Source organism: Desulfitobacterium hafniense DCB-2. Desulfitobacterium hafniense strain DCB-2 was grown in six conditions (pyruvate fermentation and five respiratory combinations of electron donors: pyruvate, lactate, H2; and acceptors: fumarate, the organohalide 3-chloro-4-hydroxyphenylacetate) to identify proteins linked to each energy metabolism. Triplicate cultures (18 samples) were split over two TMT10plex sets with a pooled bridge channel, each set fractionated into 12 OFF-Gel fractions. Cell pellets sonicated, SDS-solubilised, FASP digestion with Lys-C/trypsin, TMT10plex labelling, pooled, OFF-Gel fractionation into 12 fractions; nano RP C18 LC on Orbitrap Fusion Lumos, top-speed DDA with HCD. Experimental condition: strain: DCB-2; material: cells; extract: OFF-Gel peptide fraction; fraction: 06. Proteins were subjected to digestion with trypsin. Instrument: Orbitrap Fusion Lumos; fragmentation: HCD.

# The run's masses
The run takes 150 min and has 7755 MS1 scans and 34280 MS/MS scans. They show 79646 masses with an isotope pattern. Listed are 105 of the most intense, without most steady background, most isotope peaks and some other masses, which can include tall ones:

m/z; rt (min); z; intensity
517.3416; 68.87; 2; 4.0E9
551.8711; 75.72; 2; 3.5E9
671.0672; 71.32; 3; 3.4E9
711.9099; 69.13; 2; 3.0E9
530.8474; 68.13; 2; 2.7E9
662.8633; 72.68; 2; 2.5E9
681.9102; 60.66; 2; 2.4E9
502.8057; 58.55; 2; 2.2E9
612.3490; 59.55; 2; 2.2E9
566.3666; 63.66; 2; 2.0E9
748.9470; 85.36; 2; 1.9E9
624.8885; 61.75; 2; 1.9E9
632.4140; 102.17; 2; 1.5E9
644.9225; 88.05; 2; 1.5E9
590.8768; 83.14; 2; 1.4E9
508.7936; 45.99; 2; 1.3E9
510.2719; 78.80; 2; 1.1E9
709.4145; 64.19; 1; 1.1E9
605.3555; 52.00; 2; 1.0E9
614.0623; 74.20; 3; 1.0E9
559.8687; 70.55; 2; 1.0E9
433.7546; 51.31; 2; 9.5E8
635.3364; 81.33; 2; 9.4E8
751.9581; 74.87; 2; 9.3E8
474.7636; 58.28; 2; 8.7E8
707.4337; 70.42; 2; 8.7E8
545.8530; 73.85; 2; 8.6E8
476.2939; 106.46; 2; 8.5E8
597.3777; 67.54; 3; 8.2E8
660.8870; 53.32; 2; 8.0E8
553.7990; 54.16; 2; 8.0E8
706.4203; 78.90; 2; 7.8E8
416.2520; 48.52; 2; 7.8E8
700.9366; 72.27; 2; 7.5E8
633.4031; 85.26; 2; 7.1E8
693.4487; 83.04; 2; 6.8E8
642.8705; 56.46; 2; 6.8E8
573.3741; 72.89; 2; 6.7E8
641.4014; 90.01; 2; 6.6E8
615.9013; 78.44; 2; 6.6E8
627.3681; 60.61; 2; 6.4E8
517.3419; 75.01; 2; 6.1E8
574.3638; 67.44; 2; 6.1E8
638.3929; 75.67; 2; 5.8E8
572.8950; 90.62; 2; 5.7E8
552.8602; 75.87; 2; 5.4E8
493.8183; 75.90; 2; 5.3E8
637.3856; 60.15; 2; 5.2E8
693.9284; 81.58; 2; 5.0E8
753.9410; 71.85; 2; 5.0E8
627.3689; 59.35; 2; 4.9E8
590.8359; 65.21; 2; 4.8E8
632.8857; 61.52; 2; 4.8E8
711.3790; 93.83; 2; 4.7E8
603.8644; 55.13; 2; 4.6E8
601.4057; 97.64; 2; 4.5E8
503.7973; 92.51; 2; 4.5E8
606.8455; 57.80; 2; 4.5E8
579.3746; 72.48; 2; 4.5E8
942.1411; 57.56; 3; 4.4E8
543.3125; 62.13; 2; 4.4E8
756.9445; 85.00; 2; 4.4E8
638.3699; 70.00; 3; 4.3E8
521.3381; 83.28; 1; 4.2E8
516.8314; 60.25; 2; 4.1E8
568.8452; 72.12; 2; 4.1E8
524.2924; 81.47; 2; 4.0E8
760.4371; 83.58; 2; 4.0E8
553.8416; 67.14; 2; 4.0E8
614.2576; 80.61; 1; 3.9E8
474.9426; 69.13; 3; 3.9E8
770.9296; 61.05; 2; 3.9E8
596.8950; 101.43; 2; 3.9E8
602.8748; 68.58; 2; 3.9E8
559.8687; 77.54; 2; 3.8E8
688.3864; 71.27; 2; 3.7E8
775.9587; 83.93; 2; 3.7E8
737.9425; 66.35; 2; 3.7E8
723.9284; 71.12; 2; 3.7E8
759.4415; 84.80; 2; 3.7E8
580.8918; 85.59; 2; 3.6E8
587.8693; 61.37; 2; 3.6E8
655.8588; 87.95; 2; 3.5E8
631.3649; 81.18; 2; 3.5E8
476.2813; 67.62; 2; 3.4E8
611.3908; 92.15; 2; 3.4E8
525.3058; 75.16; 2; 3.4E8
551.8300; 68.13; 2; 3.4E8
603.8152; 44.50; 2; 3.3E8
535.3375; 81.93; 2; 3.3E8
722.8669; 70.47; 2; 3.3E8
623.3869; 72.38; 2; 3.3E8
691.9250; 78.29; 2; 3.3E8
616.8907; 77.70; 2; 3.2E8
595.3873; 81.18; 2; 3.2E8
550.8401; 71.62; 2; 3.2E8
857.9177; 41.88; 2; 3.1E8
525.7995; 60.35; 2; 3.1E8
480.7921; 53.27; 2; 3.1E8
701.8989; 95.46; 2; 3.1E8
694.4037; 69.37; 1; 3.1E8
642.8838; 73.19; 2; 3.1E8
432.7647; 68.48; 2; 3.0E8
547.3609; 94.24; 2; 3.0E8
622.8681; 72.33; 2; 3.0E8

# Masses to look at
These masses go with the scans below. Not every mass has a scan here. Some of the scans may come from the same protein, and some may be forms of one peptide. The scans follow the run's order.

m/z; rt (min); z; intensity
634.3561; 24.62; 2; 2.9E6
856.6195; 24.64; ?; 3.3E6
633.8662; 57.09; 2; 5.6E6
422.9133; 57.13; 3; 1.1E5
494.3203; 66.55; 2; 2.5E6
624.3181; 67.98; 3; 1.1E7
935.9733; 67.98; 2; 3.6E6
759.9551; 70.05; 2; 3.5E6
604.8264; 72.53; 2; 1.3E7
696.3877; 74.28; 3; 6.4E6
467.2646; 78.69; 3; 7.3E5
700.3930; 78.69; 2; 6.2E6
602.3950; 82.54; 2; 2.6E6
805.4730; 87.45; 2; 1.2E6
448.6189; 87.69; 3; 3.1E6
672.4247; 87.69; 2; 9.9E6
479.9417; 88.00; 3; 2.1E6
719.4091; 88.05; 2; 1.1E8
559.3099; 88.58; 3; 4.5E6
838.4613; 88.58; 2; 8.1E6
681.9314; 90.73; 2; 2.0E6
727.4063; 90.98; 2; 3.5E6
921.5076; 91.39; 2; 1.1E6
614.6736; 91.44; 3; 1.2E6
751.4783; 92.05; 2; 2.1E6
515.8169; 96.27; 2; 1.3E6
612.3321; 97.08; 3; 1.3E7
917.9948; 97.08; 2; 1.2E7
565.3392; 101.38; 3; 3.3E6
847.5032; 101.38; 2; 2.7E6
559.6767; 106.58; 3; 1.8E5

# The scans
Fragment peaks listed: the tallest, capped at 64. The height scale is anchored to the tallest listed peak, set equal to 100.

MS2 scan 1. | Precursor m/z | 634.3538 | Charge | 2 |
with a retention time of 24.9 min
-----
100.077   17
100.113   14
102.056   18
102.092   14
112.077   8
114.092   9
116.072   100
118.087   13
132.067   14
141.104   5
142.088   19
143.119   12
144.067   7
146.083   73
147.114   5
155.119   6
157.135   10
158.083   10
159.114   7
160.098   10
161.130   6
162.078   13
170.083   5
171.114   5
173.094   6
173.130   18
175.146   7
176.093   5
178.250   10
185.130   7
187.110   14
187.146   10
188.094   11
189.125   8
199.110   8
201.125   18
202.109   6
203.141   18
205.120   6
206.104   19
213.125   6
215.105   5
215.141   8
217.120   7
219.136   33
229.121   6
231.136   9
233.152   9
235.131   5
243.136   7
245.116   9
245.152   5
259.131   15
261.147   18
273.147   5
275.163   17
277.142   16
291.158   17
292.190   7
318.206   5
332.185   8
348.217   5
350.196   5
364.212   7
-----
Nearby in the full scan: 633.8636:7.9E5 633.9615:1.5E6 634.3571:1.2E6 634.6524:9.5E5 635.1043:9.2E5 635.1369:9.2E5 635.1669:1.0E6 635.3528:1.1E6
Top hit: unassigned

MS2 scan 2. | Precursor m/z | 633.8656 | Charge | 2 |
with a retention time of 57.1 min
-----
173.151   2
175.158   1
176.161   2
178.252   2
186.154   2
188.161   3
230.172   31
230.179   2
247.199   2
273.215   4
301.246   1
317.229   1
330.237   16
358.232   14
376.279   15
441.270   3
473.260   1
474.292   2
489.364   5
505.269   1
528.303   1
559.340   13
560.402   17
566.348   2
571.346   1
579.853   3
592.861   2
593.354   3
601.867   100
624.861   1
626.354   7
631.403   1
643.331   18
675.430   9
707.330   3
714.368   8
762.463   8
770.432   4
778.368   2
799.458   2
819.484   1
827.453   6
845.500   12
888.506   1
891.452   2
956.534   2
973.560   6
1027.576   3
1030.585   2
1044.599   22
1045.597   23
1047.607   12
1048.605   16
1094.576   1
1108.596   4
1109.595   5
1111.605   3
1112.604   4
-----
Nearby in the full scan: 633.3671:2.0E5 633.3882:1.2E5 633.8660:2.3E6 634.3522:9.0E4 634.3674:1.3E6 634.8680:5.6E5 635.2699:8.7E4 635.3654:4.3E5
Top hit: (+229.16)-QM(+15.99)SDALK(+229.16)
Conf.: high, 99%
Source protein: Gamma-glutamyl phosphate reductase (proA, B8FUB6)
Ions assigned:
whole tag 230.172
a1 330.237
b1 358.232
y1 376.279
b2-CH4SO 441.270
y2 489.364
b2 505.269
b3-CH4SO 528.303
y3 560.402
p-CH4SO^2+ 601.867
p-H2O^2+ 624.861
b4-CH4SO 643.331
y4 675.430
b4 707.330
b5-CH4SO 714.368
y5 762.463
b5 778.368
b6-CH4SO 827.453
y6-CH4SO 845.500
b6 891.452

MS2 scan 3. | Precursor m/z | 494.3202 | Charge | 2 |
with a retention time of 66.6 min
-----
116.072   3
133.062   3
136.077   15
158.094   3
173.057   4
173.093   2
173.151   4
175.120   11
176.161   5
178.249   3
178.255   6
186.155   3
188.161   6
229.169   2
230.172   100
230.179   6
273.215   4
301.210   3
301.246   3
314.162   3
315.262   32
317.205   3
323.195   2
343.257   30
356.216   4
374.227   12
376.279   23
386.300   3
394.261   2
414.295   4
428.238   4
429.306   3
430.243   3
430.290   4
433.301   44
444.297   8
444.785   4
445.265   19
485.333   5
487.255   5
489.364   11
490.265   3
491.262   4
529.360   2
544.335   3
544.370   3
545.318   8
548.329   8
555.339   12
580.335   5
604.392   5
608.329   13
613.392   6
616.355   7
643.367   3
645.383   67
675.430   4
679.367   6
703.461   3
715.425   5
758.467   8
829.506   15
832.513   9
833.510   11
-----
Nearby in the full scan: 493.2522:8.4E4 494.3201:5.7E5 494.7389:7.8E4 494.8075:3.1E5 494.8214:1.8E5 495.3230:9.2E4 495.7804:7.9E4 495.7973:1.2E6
Top hit: (+229.16)-AGSVLRR
Conf.: low, 50%
Alternative assignments: anything else (low, 50%)
Source protein: N-acyl-D-amino-acid deacylase (Dhaf_2958, B8FYQ8), if the peptide is right
Ions assigned:
y1-NH3 158.094
y1 175.120
whole tag 230.172
a1 273.215
b1 301.210
b3 445.265
b4 544.335
Probable co-eluting peptide: (+229.16)-ISDAVVR (2+), giving b2 430.290, y4 444.297, b3 545.318, b4 616.355, b5 715.425

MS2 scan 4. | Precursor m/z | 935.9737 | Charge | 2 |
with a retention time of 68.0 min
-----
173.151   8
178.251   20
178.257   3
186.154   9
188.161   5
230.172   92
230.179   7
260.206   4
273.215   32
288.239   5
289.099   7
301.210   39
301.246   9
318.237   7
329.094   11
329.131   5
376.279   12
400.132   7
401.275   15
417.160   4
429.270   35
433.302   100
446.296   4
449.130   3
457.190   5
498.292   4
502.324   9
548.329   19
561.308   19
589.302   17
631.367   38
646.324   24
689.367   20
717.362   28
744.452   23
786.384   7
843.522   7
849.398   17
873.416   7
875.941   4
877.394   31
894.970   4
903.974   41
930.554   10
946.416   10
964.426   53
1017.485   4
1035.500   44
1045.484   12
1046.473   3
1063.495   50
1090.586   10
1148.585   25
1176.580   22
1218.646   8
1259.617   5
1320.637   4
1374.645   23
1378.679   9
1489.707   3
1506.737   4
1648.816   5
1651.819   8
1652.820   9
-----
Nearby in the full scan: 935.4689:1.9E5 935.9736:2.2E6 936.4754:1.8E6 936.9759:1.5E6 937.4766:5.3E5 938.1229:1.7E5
Top hit: (+229.16)-AQC(+57.02)GAC(+57.02)SVIM(+15.99)DGK(+229.16)
Conf.: high, 99%
Source protein: Aldehyde oxidase and xanthine dehydrogenase molybdopterin binding (Dhaf_3146, B8G1B6)
Ions assigned:
whole tag 230.172
a1 273.215
QC(+57.02) internal 289.099
b1 301.210
y1 376.279
a2 401.275
QC(+57.02)GA internal 417.160
b2 429.270
y2 433.302
C(+57.02)GAC(+57.02) internal 449.130
y3 548.329
a3 561.308
b3 589.302
y4-CH4SO 631.367
b4 646.324
a5 689.367
b5 717.362
y5-CH4SO 744.452
y6-CH4SO 843.522
a6 849.398
b6 877.394
p-CH4SO^2+ 903.974
y7-CH4SO 930.554
b7-H2O 946.416
b7 964.426
a8 1035.500
b8-H2O 1045.484
b8-NH3 1046.473
b8 1063.495
y8-CH4SO 1090.586
a9 1148.585
b9 1176.580
y10-CH4SO 1218.646
b10-CH4SO 1259.617
b11-CH4SO 1374.645
y11-CH4SO 1378.679
y12-CH4SO 1506.737

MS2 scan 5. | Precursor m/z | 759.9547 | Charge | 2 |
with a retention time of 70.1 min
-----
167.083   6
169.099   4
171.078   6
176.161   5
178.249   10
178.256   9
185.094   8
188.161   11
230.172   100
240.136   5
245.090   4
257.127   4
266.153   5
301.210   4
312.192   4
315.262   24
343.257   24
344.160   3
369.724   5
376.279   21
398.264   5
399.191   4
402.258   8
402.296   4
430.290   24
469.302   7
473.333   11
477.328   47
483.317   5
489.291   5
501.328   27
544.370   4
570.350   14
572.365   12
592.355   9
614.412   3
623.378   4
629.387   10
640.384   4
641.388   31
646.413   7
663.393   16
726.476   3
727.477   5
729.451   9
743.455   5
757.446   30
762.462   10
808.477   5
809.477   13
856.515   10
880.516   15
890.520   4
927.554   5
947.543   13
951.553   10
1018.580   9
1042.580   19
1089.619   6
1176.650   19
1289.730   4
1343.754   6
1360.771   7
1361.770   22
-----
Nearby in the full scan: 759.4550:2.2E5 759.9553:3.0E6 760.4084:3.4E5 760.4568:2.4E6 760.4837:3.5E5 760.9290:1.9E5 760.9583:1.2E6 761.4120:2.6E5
Top hit: (+229.16)-ISAAGQVADTK(+229.16)
Conf.: high, 99%
Source protein: D-lactate dehydrogenase (cytochrome) (Dhaf_0707, B8FVY5)
Ions assigned:
whole tag 230.172
AGQ internal 257.127
a1 315.262
b1 343.257
y1 376.279
a2 402.296
b2 430.290
a3 473.333
y2 477.328
b3-H2O 483.317
b3 501.328
a4 544.370
b4 572.365
y3 592.355
b5 629.387
y4 663.393
a6 729.451
b6 757.446
y5 762.462
b7 856.515
y6 890.520
b8 927.554
y7 947.543
y8 1018.580
b9 1042.580
y9 1089.619
y10 1176.650

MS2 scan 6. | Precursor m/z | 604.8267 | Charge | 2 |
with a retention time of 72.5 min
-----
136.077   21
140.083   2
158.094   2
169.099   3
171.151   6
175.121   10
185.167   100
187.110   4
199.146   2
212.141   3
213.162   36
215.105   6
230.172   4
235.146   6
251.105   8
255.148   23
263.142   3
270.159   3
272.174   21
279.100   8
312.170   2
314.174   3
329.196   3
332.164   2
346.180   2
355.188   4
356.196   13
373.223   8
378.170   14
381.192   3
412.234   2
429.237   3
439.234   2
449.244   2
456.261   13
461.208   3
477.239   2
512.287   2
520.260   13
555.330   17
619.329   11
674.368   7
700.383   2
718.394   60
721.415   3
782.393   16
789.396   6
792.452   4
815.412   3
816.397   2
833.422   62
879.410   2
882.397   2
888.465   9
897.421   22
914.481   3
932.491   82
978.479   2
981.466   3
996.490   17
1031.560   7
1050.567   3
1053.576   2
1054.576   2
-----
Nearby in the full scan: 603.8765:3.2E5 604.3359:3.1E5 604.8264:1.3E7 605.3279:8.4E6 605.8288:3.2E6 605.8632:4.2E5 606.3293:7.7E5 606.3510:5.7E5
Top hit: LVVDYVM(+15.99)TPR
Conf.: high, 99%
Source protein: Aldehyde oxidase and xanthine dehydrogenase molybdopterin binding (Dhaf_3146, B8G1B6)
Ions assigned:
immonium Y 136.077
y1-NH3 158.094
VV-CO internal 171.151
y1 175.121
a2 185.167
VD-CO internal 187.110
VV internal 199.146
b2 213.162
VD internal 215.105
YV-CO internal 235.146
DY-CO internal 251.105
y2-NH3 255.148
YV internal 263.142
y2 272.174
DY internal 279.100
VVD internal 314.174
y3-NH3 356.196
y3 373.223
VDY internal 378.170
y4-CH4SO 456.261
VVDY internal 477.239
y4 520.260
y5-CH4SO 555.330
y5 619.329
y6-CH4SO 718.394
y6 782.393
y7-CH4SO 833.422
y7-H2O 879.410
y7 897.421
y8-CH4SO 932.491
y8-H2O 978.479
y8 996.490
y9-CH4SO 1031.560

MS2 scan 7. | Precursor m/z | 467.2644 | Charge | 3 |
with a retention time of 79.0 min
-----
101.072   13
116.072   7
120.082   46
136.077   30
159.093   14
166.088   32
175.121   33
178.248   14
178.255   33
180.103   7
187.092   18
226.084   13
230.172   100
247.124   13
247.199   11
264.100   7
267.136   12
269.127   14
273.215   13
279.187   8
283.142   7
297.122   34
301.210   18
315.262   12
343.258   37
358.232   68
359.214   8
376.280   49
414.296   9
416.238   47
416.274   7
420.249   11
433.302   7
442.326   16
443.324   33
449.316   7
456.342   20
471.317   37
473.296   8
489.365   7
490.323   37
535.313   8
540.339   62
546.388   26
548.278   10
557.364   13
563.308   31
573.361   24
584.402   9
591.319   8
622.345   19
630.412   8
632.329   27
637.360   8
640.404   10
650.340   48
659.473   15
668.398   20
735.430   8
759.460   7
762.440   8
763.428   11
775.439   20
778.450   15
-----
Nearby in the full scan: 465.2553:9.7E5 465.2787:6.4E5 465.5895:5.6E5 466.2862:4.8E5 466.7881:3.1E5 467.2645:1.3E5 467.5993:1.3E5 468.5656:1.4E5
Top hit: (+229.16)-ADFSLM(+15.99)NK(+229.16)
Conf.: high, 99%
Source protein: Proteinase inhibitor I4 serpin (Dhaf_0296, B8G0U4)
Ions assigned:
immonium F 120.082
whole tag 230.172
a1 273.215
b1 301.210
y1 376.280
b2 416.238
y2-NH3 473.296
y2 490.323
a3 535.313
b3 563.308
y3-CH4SO 573.361
a4 622.345
b4-H2O 632.329
y3 637.360
b4 650.340
a5 735.430
b5 763.428

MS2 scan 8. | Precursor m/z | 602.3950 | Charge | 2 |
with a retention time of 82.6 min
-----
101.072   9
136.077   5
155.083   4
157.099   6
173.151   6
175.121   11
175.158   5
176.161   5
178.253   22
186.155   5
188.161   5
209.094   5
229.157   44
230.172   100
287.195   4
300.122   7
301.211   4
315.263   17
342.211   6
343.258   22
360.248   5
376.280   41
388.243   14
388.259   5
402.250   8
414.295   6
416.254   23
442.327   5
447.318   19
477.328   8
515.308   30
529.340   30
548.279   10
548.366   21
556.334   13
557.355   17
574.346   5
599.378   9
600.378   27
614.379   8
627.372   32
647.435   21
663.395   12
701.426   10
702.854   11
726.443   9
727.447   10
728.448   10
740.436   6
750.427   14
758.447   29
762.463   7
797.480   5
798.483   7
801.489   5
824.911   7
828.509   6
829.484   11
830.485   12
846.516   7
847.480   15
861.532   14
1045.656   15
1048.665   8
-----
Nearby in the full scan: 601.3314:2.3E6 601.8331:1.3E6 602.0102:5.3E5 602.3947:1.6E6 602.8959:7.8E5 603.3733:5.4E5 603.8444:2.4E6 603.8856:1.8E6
Top hit: (+229.16)-IVDGLTK(+229.16)
Conf.: high, 99%
Source protein: Uncharacterized protein (Dhaf_0628, B8FV48)
Ions assigned:
whole tag 230.172
a1 315.263
b1 343.258
y1 376.280
b2 442.327
y2 477.328
b3 557.355
b4 614.379
y4 647.435
y5 762.463
b6 828.509
y6 861.532
Probable co-eluting peptide: (+229.16)-WLATGAQPSDTAK(+229.16) (3+), giving y2 447.318, b2 529.340, y3 548.366, b3 600.378, y4 663.395, b4 701.426, y5 750.427, b5 758.447, b6 829.484, y6 847.480

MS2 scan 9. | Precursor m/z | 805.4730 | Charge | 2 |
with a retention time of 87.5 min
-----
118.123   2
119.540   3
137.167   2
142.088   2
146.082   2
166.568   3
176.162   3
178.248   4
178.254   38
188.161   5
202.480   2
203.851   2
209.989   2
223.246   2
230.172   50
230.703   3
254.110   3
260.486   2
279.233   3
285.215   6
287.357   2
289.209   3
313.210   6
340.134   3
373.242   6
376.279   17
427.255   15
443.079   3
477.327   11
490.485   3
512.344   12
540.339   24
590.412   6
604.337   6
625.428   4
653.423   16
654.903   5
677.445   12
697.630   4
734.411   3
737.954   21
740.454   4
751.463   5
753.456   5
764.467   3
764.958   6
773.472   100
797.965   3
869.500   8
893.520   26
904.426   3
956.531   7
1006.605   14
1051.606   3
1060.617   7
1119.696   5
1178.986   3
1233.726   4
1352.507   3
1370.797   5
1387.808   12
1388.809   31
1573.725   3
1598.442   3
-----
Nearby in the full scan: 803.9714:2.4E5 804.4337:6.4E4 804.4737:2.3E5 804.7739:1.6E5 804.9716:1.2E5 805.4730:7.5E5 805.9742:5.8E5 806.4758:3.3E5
Top hit: (+229.16)-M(+15.99)NLISESLTK(+229.16)
Conf.: high, 99%
Source protein: D-lactate dehydrogenase (cytochrome) (Dhaf_0707, B8FVY5)
Ions assigned:
whole tag 230.172
y1 376.279
b2-CH4SO 427.255
y2 477.327
b3-CH4SO 540.339
y3 590.412
b3 604.337
b4-CH4SO 653.423
y4 677.445
b5-CH4SO 740.454
p-CH4SO^2+ 773.472
b6-CH4SO 869.500
y6 893.520
b7-CH4SO 956.531
y7 1006.605
y8 1119.696
y9 1233.726

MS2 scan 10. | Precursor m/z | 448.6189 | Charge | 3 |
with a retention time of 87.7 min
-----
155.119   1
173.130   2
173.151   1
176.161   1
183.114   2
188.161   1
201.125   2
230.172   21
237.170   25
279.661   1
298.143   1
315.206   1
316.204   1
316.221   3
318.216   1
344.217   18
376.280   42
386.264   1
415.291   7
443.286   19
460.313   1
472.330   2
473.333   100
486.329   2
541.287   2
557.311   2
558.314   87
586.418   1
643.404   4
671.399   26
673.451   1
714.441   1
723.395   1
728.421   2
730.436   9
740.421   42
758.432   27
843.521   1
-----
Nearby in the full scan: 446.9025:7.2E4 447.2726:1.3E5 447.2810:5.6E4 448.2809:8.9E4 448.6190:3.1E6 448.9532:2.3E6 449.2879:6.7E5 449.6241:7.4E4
Top hit: (+229.16)-NVDLSLPK(+229.16)
Conf.: high, 99%
Source protein: Proteinase inhibitor I4 serpin (Dhaf_0296, B8G0U4)
Ions assigned:
LS-CO internal 173.130
LS-H2O internal 183.114
LS internal 201.125
whole tag 230.172
y2^2+ 237.170
a1 316.221
b1 344.217
y1 376.280
a2 415.291
b2 443.286
y2 473.333
b3-NH3 541.287
b3 558.314
y3 586.418
a4 643.404
b4 671.399
y4 673.451
a5 730.436
b5-H2O 740.421
b5 758.432

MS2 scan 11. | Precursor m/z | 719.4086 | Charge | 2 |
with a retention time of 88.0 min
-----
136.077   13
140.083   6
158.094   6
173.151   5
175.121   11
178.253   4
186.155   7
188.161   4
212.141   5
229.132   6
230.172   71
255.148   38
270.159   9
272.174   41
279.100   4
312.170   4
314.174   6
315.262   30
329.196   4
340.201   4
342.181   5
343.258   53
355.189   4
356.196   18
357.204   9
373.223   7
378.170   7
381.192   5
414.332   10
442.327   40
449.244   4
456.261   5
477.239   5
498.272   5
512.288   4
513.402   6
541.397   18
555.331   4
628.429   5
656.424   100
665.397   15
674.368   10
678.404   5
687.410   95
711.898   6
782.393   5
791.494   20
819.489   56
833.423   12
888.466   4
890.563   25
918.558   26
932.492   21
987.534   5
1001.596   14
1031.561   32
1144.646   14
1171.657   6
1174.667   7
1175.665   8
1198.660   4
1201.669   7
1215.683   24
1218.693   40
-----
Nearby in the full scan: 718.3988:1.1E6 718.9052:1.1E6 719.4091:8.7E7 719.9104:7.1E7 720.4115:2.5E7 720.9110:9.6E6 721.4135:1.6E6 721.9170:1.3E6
Against scan 6, this peptide measures about 229.16 Da heavier. Recurring here: scan 6's y1, y2, y3 and y6. Moved by the same mass: that scan's b2 to 442.327.
Top hit: (+229.16)-LVVDYVM(+15.99)TPR
Conf.: high, 99%
Source protein: Aldehyde oxidase and xanthine dehydrogenase molybdopterin binding (Dhaf_3146, B8G1B6)
Ions assigned:
immonium Y 136.077
y1-NH3 158.094
y1 175.121
whole tag 230.172
y2-NH3 255.148
y2 272.174
DY internal 279.100
VVD internal 314.174
a1 315.262
b1 343.258
y3-NH3 356.196
y3 373.223
VDY internal 378.170
a2 414.332
b2 442.327
y4-CH4SO 456.261
VVDY internal 477.239
a3 513.402
b3 541.397
y5-CH4SO 555.331
a4 628.429
b4 656.424
p-CH4SO^2+ 687.410
y6 782.393
a5 791.494
b5 819.489
y7-CH4SO 833.423
a6 890.563
b6 918.558
y8-CH4SO 932.492
b7-CH4SO 1001.596
y9-CH4SO 1031.561

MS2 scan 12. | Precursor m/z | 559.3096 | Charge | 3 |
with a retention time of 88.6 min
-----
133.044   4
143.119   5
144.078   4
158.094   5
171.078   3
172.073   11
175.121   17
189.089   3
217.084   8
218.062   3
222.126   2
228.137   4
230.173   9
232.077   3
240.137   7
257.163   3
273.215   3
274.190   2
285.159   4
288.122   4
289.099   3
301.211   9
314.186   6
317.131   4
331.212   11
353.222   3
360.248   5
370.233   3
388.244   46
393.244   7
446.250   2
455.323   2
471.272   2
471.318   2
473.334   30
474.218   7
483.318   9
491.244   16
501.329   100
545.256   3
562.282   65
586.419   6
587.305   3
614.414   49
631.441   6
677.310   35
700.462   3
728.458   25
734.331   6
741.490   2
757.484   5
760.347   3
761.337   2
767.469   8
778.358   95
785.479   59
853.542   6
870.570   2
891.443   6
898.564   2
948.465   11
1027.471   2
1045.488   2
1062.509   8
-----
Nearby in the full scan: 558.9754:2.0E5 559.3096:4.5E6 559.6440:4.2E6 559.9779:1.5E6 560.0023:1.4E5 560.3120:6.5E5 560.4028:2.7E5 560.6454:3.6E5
Top hit: (+229.16)-ASIINGITDAC(+57.02)GVR
Conf.: high, 99%
Source protein: Aldehyde oxidase and xanthine dehydrogenase molybdopterin binding (Dhaf_3146, B8G1B6)
Ions assigned:
immonium C(cam) 133.044
NG-CO internal 144.078
y1-NH3 158.094
NG internal 172.073
y1 175.121
TD-CO internal 189.089
TD internal 217.084
C(+57.02)G internal 218.062
IN internal 228.137
whole tag 230.173
AC(+57.02) internal 232.077
y2-NH3 257.163
a1 273.215
y2 274.190
ING internal 285.159
TDA internal 288.122
AC(+57.02)G internal 289.099
b1 301.211
y3-NH3 314.186
C(+57.02)GV internal 317.131
y3 331.212
a2 360.248
b2-H2O 370.233
b2 388.244
a3 473.334
y4-NH3 474.218
b3-H2O 483.318
y4 491.244
b3 501.329
y5-NH3 545.256
y5 562.282
a4 586.419
b4 614.414
y6 677.310
a5 700.462
b5 728.458
a6 757.484
y7-H2O 760.347
y7-NH3 761.337
b6-H2O 767.469
y7 778.358
b6 785.479
a7 870.570
y8 891.443
b7 898.564
y9 948.465
y10-NH3 1045.488
y10 1062.509

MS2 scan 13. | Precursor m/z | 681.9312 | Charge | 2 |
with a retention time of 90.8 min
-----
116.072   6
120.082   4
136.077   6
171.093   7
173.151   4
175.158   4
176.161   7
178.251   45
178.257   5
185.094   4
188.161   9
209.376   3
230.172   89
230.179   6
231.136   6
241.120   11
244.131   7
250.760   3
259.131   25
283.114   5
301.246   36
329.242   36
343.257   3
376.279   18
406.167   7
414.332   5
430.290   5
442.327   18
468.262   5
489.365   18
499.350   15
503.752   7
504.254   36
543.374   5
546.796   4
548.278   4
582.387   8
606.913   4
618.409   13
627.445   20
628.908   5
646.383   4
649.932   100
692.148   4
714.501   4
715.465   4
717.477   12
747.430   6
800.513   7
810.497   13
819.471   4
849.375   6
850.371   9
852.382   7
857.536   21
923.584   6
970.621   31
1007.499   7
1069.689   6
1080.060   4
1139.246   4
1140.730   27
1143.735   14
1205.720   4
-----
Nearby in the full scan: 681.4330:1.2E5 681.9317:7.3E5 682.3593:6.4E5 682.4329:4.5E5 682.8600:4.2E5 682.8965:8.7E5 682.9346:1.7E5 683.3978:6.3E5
Top hit: (+229.16)-VLGM(+15.99)VELK(+229.16)
Conf.: high, 99%
Source protein: Transcriptional regulator, XRE family (Dhaf_1407, B8FNT8)
Ions assigned:
whole tag 230.172
a1 301.246
b1 329.242
y1 376.279
a2 414.332
b2 442.327
y2 489.365
b3 499.350
b4-CH4SO 582.387
y3 618.409
b4 646.383
p-CH4SO^2+ 649.932
y4 717.477
y5-CH4SO 800.513
b6-CH4SO 810.497
y6-CH4SO 857.536
b7-CH4SO 923.584
y7-CH4SO 970.621

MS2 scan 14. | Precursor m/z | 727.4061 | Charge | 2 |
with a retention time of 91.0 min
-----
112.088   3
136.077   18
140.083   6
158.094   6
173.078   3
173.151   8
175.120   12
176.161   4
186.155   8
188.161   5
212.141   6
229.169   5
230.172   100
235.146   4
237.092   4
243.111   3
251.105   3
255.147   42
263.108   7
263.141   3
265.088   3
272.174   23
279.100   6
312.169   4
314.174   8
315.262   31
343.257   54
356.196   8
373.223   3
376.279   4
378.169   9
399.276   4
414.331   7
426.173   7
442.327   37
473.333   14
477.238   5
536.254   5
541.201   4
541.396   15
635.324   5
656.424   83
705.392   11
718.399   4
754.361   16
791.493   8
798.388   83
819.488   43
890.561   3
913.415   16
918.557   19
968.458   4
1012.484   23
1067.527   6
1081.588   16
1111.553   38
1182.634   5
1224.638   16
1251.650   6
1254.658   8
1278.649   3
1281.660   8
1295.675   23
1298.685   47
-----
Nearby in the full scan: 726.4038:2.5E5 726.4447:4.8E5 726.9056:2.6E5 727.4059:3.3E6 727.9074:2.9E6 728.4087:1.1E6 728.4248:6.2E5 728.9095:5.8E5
Against scan 11, this peptide measures about 16.00 Da heavier. Recurring here: scan 11's b2, b3, b4, b5, b6, y1, y2 and y3. Moved by the same mass: scan 11's y6 to 798.388.
Top hit: (+229.16)-LVVDYVM(+31.99)TPR
Conf.: fairly high, 90%
Source protein: Aldehyde oxidase and xanthine dehydrogenase molybdopterin binding (Dhaf_3146, B8G1B6)
Ions assigned:
immonium R-NH3 112.088
immonium Y 136.077
y1-NH3 158.094
y1 175.120
whole tag 230.172
YV-CO internal 235.146
M(+31.99)T-CO internal 237.092
DY-CO internal 251.105
y2-NH3 255.147
VM(+31.99) internal 263.108
YV internal 263.141
M(+31.99)T internal 265.088
y2 272.174
DY internal 279.100
VVD internal 314.174
a1 315.262
b1 343.257
y3-NH3 356.196
y3 373.223
VDY internal 378.169
a2 414.331
YVM(+31.99) internal 426.173
b2 442.327
VVDY internal 477.238
y4 536.254
DYVM(+31.99) internal 541.201
b3 541.396
y5 635.324
b4 656.424
p-H2O^2+ 718.399
a5 791.493
y6 798.388
b5 819.488
a6 890.561
y7 913.415
b6 918.557
y8 1012.484
b7 1081.588
y9 1111.553
b8 1182.634

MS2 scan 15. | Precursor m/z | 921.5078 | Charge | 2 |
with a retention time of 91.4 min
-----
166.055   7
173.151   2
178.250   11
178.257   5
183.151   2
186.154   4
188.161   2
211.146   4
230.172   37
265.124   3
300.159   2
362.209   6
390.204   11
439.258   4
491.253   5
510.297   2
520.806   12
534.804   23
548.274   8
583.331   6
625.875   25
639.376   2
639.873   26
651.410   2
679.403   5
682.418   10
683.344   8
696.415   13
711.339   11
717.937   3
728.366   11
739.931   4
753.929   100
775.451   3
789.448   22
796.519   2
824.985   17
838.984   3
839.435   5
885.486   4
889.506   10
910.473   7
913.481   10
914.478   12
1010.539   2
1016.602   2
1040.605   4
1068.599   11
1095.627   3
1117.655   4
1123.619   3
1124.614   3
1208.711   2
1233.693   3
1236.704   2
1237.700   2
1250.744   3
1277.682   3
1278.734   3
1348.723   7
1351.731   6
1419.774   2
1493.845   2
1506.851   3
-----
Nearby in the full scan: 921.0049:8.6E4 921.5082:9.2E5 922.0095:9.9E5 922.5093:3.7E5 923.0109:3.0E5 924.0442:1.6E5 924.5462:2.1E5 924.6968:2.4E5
Top hit: (+229.16)-C(+57.02)TGYK(+229.16)PLIDAVM(+15.99)
Conf.: high, 99%
Source protein: Aldehyde oxidase and xanthine dehydrogenase molybdopterin binding (Dhaf_3146, B8G1B6)
Ions assigned:
y1 166.055
PL-CO internal 183.151
PL internal 211.146
whole tag 230.172
y2 265.124
IDA internal 300.159
a1 362.209
b1 390.204
PLID internal 439.258
b2 491.253
PLIDA internal 510.297
b3 548.274
b6^2+ 583.331
b7^2+ 639.873
TGYK(+229.16) internal 679.403
a4 683.344
b8^2+ 696.415
b4 711.339
b9^2+ 753.929
b10^2+ 789.448
b11^2+ 838.984
p-CH4SO^2+ 889.506
a5 1040.605
b5 1068.599
a7 1250.744
b7 1278.734
b9 1506.851

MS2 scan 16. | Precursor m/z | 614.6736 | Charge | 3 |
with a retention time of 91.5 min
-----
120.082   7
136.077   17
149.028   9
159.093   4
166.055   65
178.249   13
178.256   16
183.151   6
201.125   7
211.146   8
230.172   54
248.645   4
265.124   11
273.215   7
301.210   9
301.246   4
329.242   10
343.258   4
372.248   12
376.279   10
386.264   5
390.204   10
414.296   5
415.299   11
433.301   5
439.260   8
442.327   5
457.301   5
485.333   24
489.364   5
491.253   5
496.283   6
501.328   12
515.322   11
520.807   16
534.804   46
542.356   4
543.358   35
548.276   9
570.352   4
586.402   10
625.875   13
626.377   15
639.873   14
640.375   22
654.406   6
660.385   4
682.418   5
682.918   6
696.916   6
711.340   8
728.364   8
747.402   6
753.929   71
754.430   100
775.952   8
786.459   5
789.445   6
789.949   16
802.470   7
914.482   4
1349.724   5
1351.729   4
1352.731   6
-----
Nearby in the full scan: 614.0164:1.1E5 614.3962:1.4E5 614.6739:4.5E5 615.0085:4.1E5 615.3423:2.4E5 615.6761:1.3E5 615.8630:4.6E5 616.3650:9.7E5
The same neutral mass as scan 15, in a different charge state and at about the same time. Recurring here: scan 15's b2, b3, b4, b7^2+, b9^2+, b10^2+, y1 and y2.
Top hit: (+229.16)-C(+57.02)TGYK(+229.16)PLIDAVM(+15.99)
Conf.: high, 99%
Source protein: Aldehyde oxidase and xanthine dehydrogenase molybdopterin binding (Dhaf_3146, B8G1B6)
Ions assigned:
immonium Y 136.077
y1 166.055
y2-CH4SO 201.125
whole tag 230.172
y2 265.124
b1 390.204
PLID internal 439.260
b2 491.253
b5^2+ 534.804
b3 548.276
b7^2+ 639.873
b4 711.340
b9^2+ 753.929
b9^2+ M+1 754.430
b10^2+ 789.445

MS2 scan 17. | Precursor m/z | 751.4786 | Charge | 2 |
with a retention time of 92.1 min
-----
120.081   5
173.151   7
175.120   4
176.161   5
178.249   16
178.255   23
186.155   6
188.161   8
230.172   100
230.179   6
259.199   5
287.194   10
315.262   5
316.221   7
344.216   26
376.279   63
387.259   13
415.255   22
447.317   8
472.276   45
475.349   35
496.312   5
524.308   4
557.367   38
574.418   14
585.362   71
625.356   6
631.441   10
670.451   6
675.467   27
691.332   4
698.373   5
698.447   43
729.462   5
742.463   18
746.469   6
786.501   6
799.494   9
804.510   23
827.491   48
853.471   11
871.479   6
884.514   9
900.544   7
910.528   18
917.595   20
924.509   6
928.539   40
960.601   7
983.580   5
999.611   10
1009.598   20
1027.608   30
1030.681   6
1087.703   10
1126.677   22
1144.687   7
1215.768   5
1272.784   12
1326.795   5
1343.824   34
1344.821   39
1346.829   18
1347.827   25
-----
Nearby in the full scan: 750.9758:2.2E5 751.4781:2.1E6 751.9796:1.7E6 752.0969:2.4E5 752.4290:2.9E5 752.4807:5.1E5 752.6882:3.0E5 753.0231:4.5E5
Top hit: (+229.16)-GGAGLIETVVK(+229.16)
Conf.: high, 99%
Source protein: Gamma-glutamyl phosphate reductase (proA, B8FUB6)
Ions assigned:
whole tag 230.172
a1 259.199
b1 287.194
a2 316.221
b2 344.216
y1 376.279
a3 387.259
b3 415.255
b4 472.276
y2 475.349
a5 557.367
y3 574.418
b5 585.362
a6 670.451
y4 675.467
b6 698.447
y5-H2O 786.501
a7 799.494
y5 804.510
b7 827.491
a8 900.544
b8-H2O 910.528
y6 917.595
b8 928.539
a9 999.611
b9-H2O 1009.598
b9 1027.608
y7 1030.681
y8 1087.703
b10 1126.677
y10 1215.768

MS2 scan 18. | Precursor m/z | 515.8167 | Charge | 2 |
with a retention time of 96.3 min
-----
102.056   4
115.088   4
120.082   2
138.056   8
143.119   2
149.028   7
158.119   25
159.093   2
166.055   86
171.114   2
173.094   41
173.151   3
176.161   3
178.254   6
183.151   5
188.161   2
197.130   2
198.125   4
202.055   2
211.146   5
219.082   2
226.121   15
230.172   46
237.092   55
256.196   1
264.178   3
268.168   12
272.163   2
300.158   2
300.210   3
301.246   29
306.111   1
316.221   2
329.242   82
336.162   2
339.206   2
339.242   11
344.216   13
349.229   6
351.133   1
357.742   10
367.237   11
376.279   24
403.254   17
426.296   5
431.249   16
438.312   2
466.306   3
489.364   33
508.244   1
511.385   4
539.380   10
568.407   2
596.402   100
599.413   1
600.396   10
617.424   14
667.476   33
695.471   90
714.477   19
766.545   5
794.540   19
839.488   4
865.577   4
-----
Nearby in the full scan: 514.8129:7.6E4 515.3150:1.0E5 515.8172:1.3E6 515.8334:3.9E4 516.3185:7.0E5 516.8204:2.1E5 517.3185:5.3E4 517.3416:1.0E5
Top hit: (+229.16)-VPLGVVAM(+15.99)
Conf.: high, 99%
Source protein: Gamma-glutamyl phosphate reductase (proA, B8FUB6)
Ions assigned:
y1-CH4SO 102.056
LG-CO internal 143.119
y1 166.055
LG internal 171.114
y2-CH4SO 173.094
PL-CO internal 183.151
PL internal 211.146
y2-H2O 219.082
whole tag 230.172
y2 237.092
PLG internal 268.168
y3-CH4SO 272.163
a1 301.246
b1 329.242
y3 336.162
PLGV internal 367.237
b2 426.296
PLGVV internal 466.306
a3 511.385
b3 539.380
a4 568.407
b4 596.402
a5 667.476
b5 695.471
a6 766.545
b6 794.540
b7 865.577

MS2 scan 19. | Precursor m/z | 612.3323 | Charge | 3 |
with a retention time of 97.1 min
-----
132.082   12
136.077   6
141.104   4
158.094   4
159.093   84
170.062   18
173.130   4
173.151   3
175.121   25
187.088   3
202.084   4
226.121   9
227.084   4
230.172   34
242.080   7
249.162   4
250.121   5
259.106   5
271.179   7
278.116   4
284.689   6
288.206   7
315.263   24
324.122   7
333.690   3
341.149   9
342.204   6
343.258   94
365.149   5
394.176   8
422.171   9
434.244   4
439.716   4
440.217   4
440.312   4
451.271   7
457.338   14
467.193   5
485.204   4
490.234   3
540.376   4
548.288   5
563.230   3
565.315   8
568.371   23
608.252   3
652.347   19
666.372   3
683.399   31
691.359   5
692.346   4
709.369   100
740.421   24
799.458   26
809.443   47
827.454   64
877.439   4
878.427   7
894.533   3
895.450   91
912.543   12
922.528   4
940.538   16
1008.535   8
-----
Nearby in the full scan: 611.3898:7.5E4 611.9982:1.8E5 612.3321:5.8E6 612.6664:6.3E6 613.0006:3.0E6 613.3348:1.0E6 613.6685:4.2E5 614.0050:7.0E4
Top hit: (+229.16)-LPQDGSIWGSNYIR
Conf.: high, 99%
Source protein: Aldehyde oxidase and xanthine dehydrogenase molybdopterin binding (Dhaf_3146, B8G1B6)
Ions assigned:
immonium Y 136.077
y1-NH3 158.094
immonium W 159.093
y1 175.121
SN internal 202.084
PQ internal 226.121
whole tag 230.172
NY-CO internal 250.121
GSN internal 259.106
y2-NH3 271.179
NY internal 278.116
y2 288.206
a1 315.263
PQD internal 341.149
b1 343.258
SNY internal 365.149
GSNY internal 422.171
y3-NH3 434.244
y7-NH3^2+ 439.716
y7-NH3^2+ M+1 440.217
b2 440.312
y3 451.271
PQDGS internal 485.204
a3 540.376
y9^2+ 548.288
y4 565.315
b3 568.371
y5 652.347
b4-NH3 666.372
b4 683.399
y6-H2O 691.359
y6-NH3 692.346
y6 709.369
b5 740.421
a6 799.458
b6-H2O 809.443
b6 827.454
y7-H2O 877.439
y7-NH3 878.427
y7 895.450
a7 912.543
b7-H2O 922.528
b7 940.538
y8 1008.535

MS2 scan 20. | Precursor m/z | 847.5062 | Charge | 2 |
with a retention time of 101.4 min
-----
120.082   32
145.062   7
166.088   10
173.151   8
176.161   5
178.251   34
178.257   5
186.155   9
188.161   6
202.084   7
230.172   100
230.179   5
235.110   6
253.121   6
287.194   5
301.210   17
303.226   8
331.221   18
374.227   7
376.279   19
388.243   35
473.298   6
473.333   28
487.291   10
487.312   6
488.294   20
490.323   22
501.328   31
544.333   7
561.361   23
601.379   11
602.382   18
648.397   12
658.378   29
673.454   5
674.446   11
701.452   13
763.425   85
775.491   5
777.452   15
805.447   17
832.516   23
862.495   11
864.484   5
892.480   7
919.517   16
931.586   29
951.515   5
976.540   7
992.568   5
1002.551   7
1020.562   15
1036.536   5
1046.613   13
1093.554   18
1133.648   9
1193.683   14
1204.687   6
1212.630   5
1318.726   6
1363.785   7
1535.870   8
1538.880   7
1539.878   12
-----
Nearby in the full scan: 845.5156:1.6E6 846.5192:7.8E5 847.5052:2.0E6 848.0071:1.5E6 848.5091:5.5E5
Top hit: (+229.16)-TGIFDVGTLANK(+229.16)
Conf.: high, 99%
Source protein: Aldehyde oxidase and xanthine dehydrogenase molybdopterin binding (Dhaf_3146, B8G1B6)
Ions assigned:
immonium F 120.082
whole tag 230.172
a1 303.226
b1 331.221
y1 376.279
b2 388.243
y2-NH3 473.298
a3 473.333
y2 490.323
b3 501.328
y3-NH3 544.333
y3 561.361
b4 648.397
y4 674.446
b5 763.425
y5 775.491
y6 832.516
b6 862.495
b7 919.517
y7 931.586
a8 992.568
b8-H2O 1002.551
b8 1020.562
y8 1046.613
b9 1133.648
y9 1193.683
b10 1204.687
b11 1318.726
y11 1363.785

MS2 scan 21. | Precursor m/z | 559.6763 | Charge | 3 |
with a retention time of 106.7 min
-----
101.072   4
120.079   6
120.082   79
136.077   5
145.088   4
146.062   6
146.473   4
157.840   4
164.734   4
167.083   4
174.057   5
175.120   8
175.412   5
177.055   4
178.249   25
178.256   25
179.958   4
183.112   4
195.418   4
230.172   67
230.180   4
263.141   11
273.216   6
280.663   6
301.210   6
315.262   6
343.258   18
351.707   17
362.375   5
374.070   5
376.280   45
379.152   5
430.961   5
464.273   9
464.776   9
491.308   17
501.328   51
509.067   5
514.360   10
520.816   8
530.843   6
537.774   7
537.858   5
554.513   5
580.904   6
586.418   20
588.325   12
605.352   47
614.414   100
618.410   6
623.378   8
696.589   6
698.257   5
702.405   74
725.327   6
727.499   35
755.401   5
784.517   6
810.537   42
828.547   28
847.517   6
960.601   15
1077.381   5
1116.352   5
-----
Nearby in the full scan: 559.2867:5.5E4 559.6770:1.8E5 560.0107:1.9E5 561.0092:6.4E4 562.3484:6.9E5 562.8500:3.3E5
Top hit: (+229.16)-ITGLITFPNN(+0.98)K(+229.16)
Conf.: high, 99%
Source protein: Aldehyde oxidase and xanthine dehydrogenase molybdopterin binding (Dhaf_3146, B8G1B6)
Ions assigned:
immonium F 120.082
whole tag 230.172
a1 315.262
b1 343.258
y4^2+ 351.707
y1 376.280
y2 491.308
b3 501.328
a4 586.418
y3-NH3 588.325
y3 605.352
b4 614.414
y4 702.405
b5 727.499
b6-H2O 810.537
b6 828.547

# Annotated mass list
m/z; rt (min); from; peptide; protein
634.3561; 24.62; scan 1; not assigned; -
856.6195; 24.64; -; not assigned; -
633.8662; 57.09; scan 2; (+229.16)-QM(+15.99)SDALK(+229.16); proA
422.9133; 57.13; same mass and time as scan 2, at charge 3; (+229.16)-QM(+15.99)SDALK(+229.16); proA
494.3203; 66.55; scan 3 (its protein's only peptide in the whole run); (+229.16)-AGSVLRR (uncertain); N-acyl-D-amino-acid deacylase (B8FYQ8), if the peptide is right (rests on one peptide)
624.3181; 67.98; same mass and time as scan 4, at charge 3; (+229.16)-AQC(+57.02)GAC(+57.02)SVIM(+15.99)DGK(+229.16); Aldehyde oxidase and xanthine dehydrogenase molybdopterin binding (B8G1B6)
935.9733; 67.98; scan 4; (+229.16)-AQC(+57.02)GAC(+57.02)SVIM(+15.99)DGK(+229.16); Aldehyde oxidase and xanthine dehydrogenase molybdopterin binding (B8G1B6)
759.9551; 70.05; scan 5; (+229.16)-ISAAGQVADTK(+229.16); D-lactate dehydrogenase (cytochrome) (B8FVY5)
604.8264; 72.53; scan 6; LVVDYVM(+15.99)TPR; Aldehyde oxidase and xanthine dehydrogenase molybdopterin binding (B8G1B6)
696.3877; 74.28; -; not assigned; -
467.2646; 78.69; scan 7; (+229.16)-ADFSLM(+15.99)NK(+229.16); Proteinase inhibitor I4 serpin (B8G0U4)
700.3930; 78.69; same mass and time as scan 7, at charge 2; (+229.16)-ADFSLM(+15.99)NK(+229.16); Proteinase inhibitor I4 serpin (B8G0U4)
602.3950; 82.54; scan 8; (+229.16)-IVDGLTK(+229.16); Uncharacterized protein (B8FV48)
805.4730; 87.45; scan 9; (+229.16)-M(+15.99)NLISESLTK(+229.16); D-lactate dehydrogenase (cytochrome) (B8FVY5)
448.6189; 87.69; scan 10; (+229.16)-NVDLSLPK(+229.16); Proteinase inhibitor I4 serpin (B8G0U4)
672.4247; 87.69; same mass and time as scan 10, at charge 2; (+229.16)-NVDLSLPK(+229.16); Proteinase inhibitor I4 serpin (B8G0U4)
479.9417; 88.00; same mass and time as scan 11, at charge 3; (+229.16)-LVVDYVM(+15.99)TPR; Aldehyde oxidase and xanthine dehydrogenase molybdopterin binding (B8G1B6)
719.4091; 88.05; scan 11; (+229.16)-LVVDYVM(+15.99)TPR; Aldehyde oxidase and xanthine dehydrogenase molybdopterin binding (B8G1B6)
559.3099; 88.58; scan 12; (+229.16)-ASIINGITDAC(+57.02)GVR; Aldehyde oxidase and xanthine dehydrogenase molybdopterin binding (B8G1B6)
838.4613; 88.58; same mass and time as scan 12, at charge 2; (+229.16)-ASIINGITDAC(+57.02)GVR; Aldehyde oxidase and xanthine dehydrogenase molybdopterin binding (B8G1B6)
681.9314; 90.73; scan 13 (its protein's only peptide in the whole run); (+229.16)-VLGM(+15.99)VELK(+229.16); Transcriptional regulator, XRE family (B8FNT8) (rests on one peptide)
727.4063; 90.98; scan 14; (+229.16)-LVVDYVM(+31.99)TPR; Aldehyde oxidase and xanthine dehydrogenase molybdopterin binding (B8G1B6)
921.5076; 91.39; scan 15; (+229.16)-C(+57.02)TGYK(+229.16)PLIDAVM(+15.99); Aldehyde oxidase and xanthine dehydrogenase molybdopterin binding (B8G1B6)
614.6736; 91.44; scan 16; (+229.16)-C(+57.02)TGYK(+229.16)PLIDAVM(+15.99); Aldehyde oxidase and xanthine dehydrogenase molybdopterin binding (B8G1B6)
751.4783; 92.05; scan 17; (+229.16)-GGAGLIETVVK(+229.16); proA
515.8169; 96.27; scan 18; (+229.16)-VPLGVVAM(+15.99); proA
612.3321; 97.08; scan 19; (+229.16)-LPQDGSIWGSNYIR; Aldehyde oxidase and xanthine dehydrogenase molybdopterin binding (B8G1B6)
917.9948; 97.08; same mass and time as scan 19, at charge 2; (+229.16)-LPQDGSIWGSNYIR; Aldehyde oxidase and xanthine dehydrogenase molybdopterin binding (B8G1B6)
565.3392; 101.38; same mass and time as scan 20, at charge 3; (+229.16)-TGIFDVGTLANK(+229.16); Aldehyde oxidase and xanthine dehydrogenase molybdopterin binding (B8G1B6)
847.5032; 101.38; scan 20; (+229.16)-TGIFDVGTLANK(+229.16); Aldehyde oxidase and xanthine dehydrogenase molybdopterin binding (B8G1B6)
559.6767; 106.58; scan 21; (+229.16)-ITGLITFPNN(+0.98)K(+229.16); Aldehyde oxidase and xanthine dehydrogenase molybdopterin binding (B8G1B6)

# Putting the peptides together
- Scans 2, 17 and 18: 3 peptides of Gamma-glutamyl phosphate reductase (proA, B8FUB6). These scans cover residues 80-86, 114-121 and 205-215 of its 417 residues.
- Scans 4, 6, 11, 12, 14, 15, 16, 19, 20 and 21: 7 peptides of Aldehyde oxidase and xanthine dehydrogenase molybdopterin binding (Dhaf_3146, B8G1B6). These scans cover residues 43-55, 139-150, 169-182, 251-261, 791-802, 849-858 and 878-891 of its 910 residues.
- Scans 5 and 9: 2 peptides of D-lactate dehydrogenase (cytochrome) (Dhaf_0707, B8FVY5). These scans cover residues 61-71 and 240-249 of its 433 residues.
- Scans 7 and 10: 2 peptides of Proteinase inhibitor I4 serpin (Dhaf_0296, B8G0U4). These scans cover residues 306-313 and 340-347 of its 423 residues.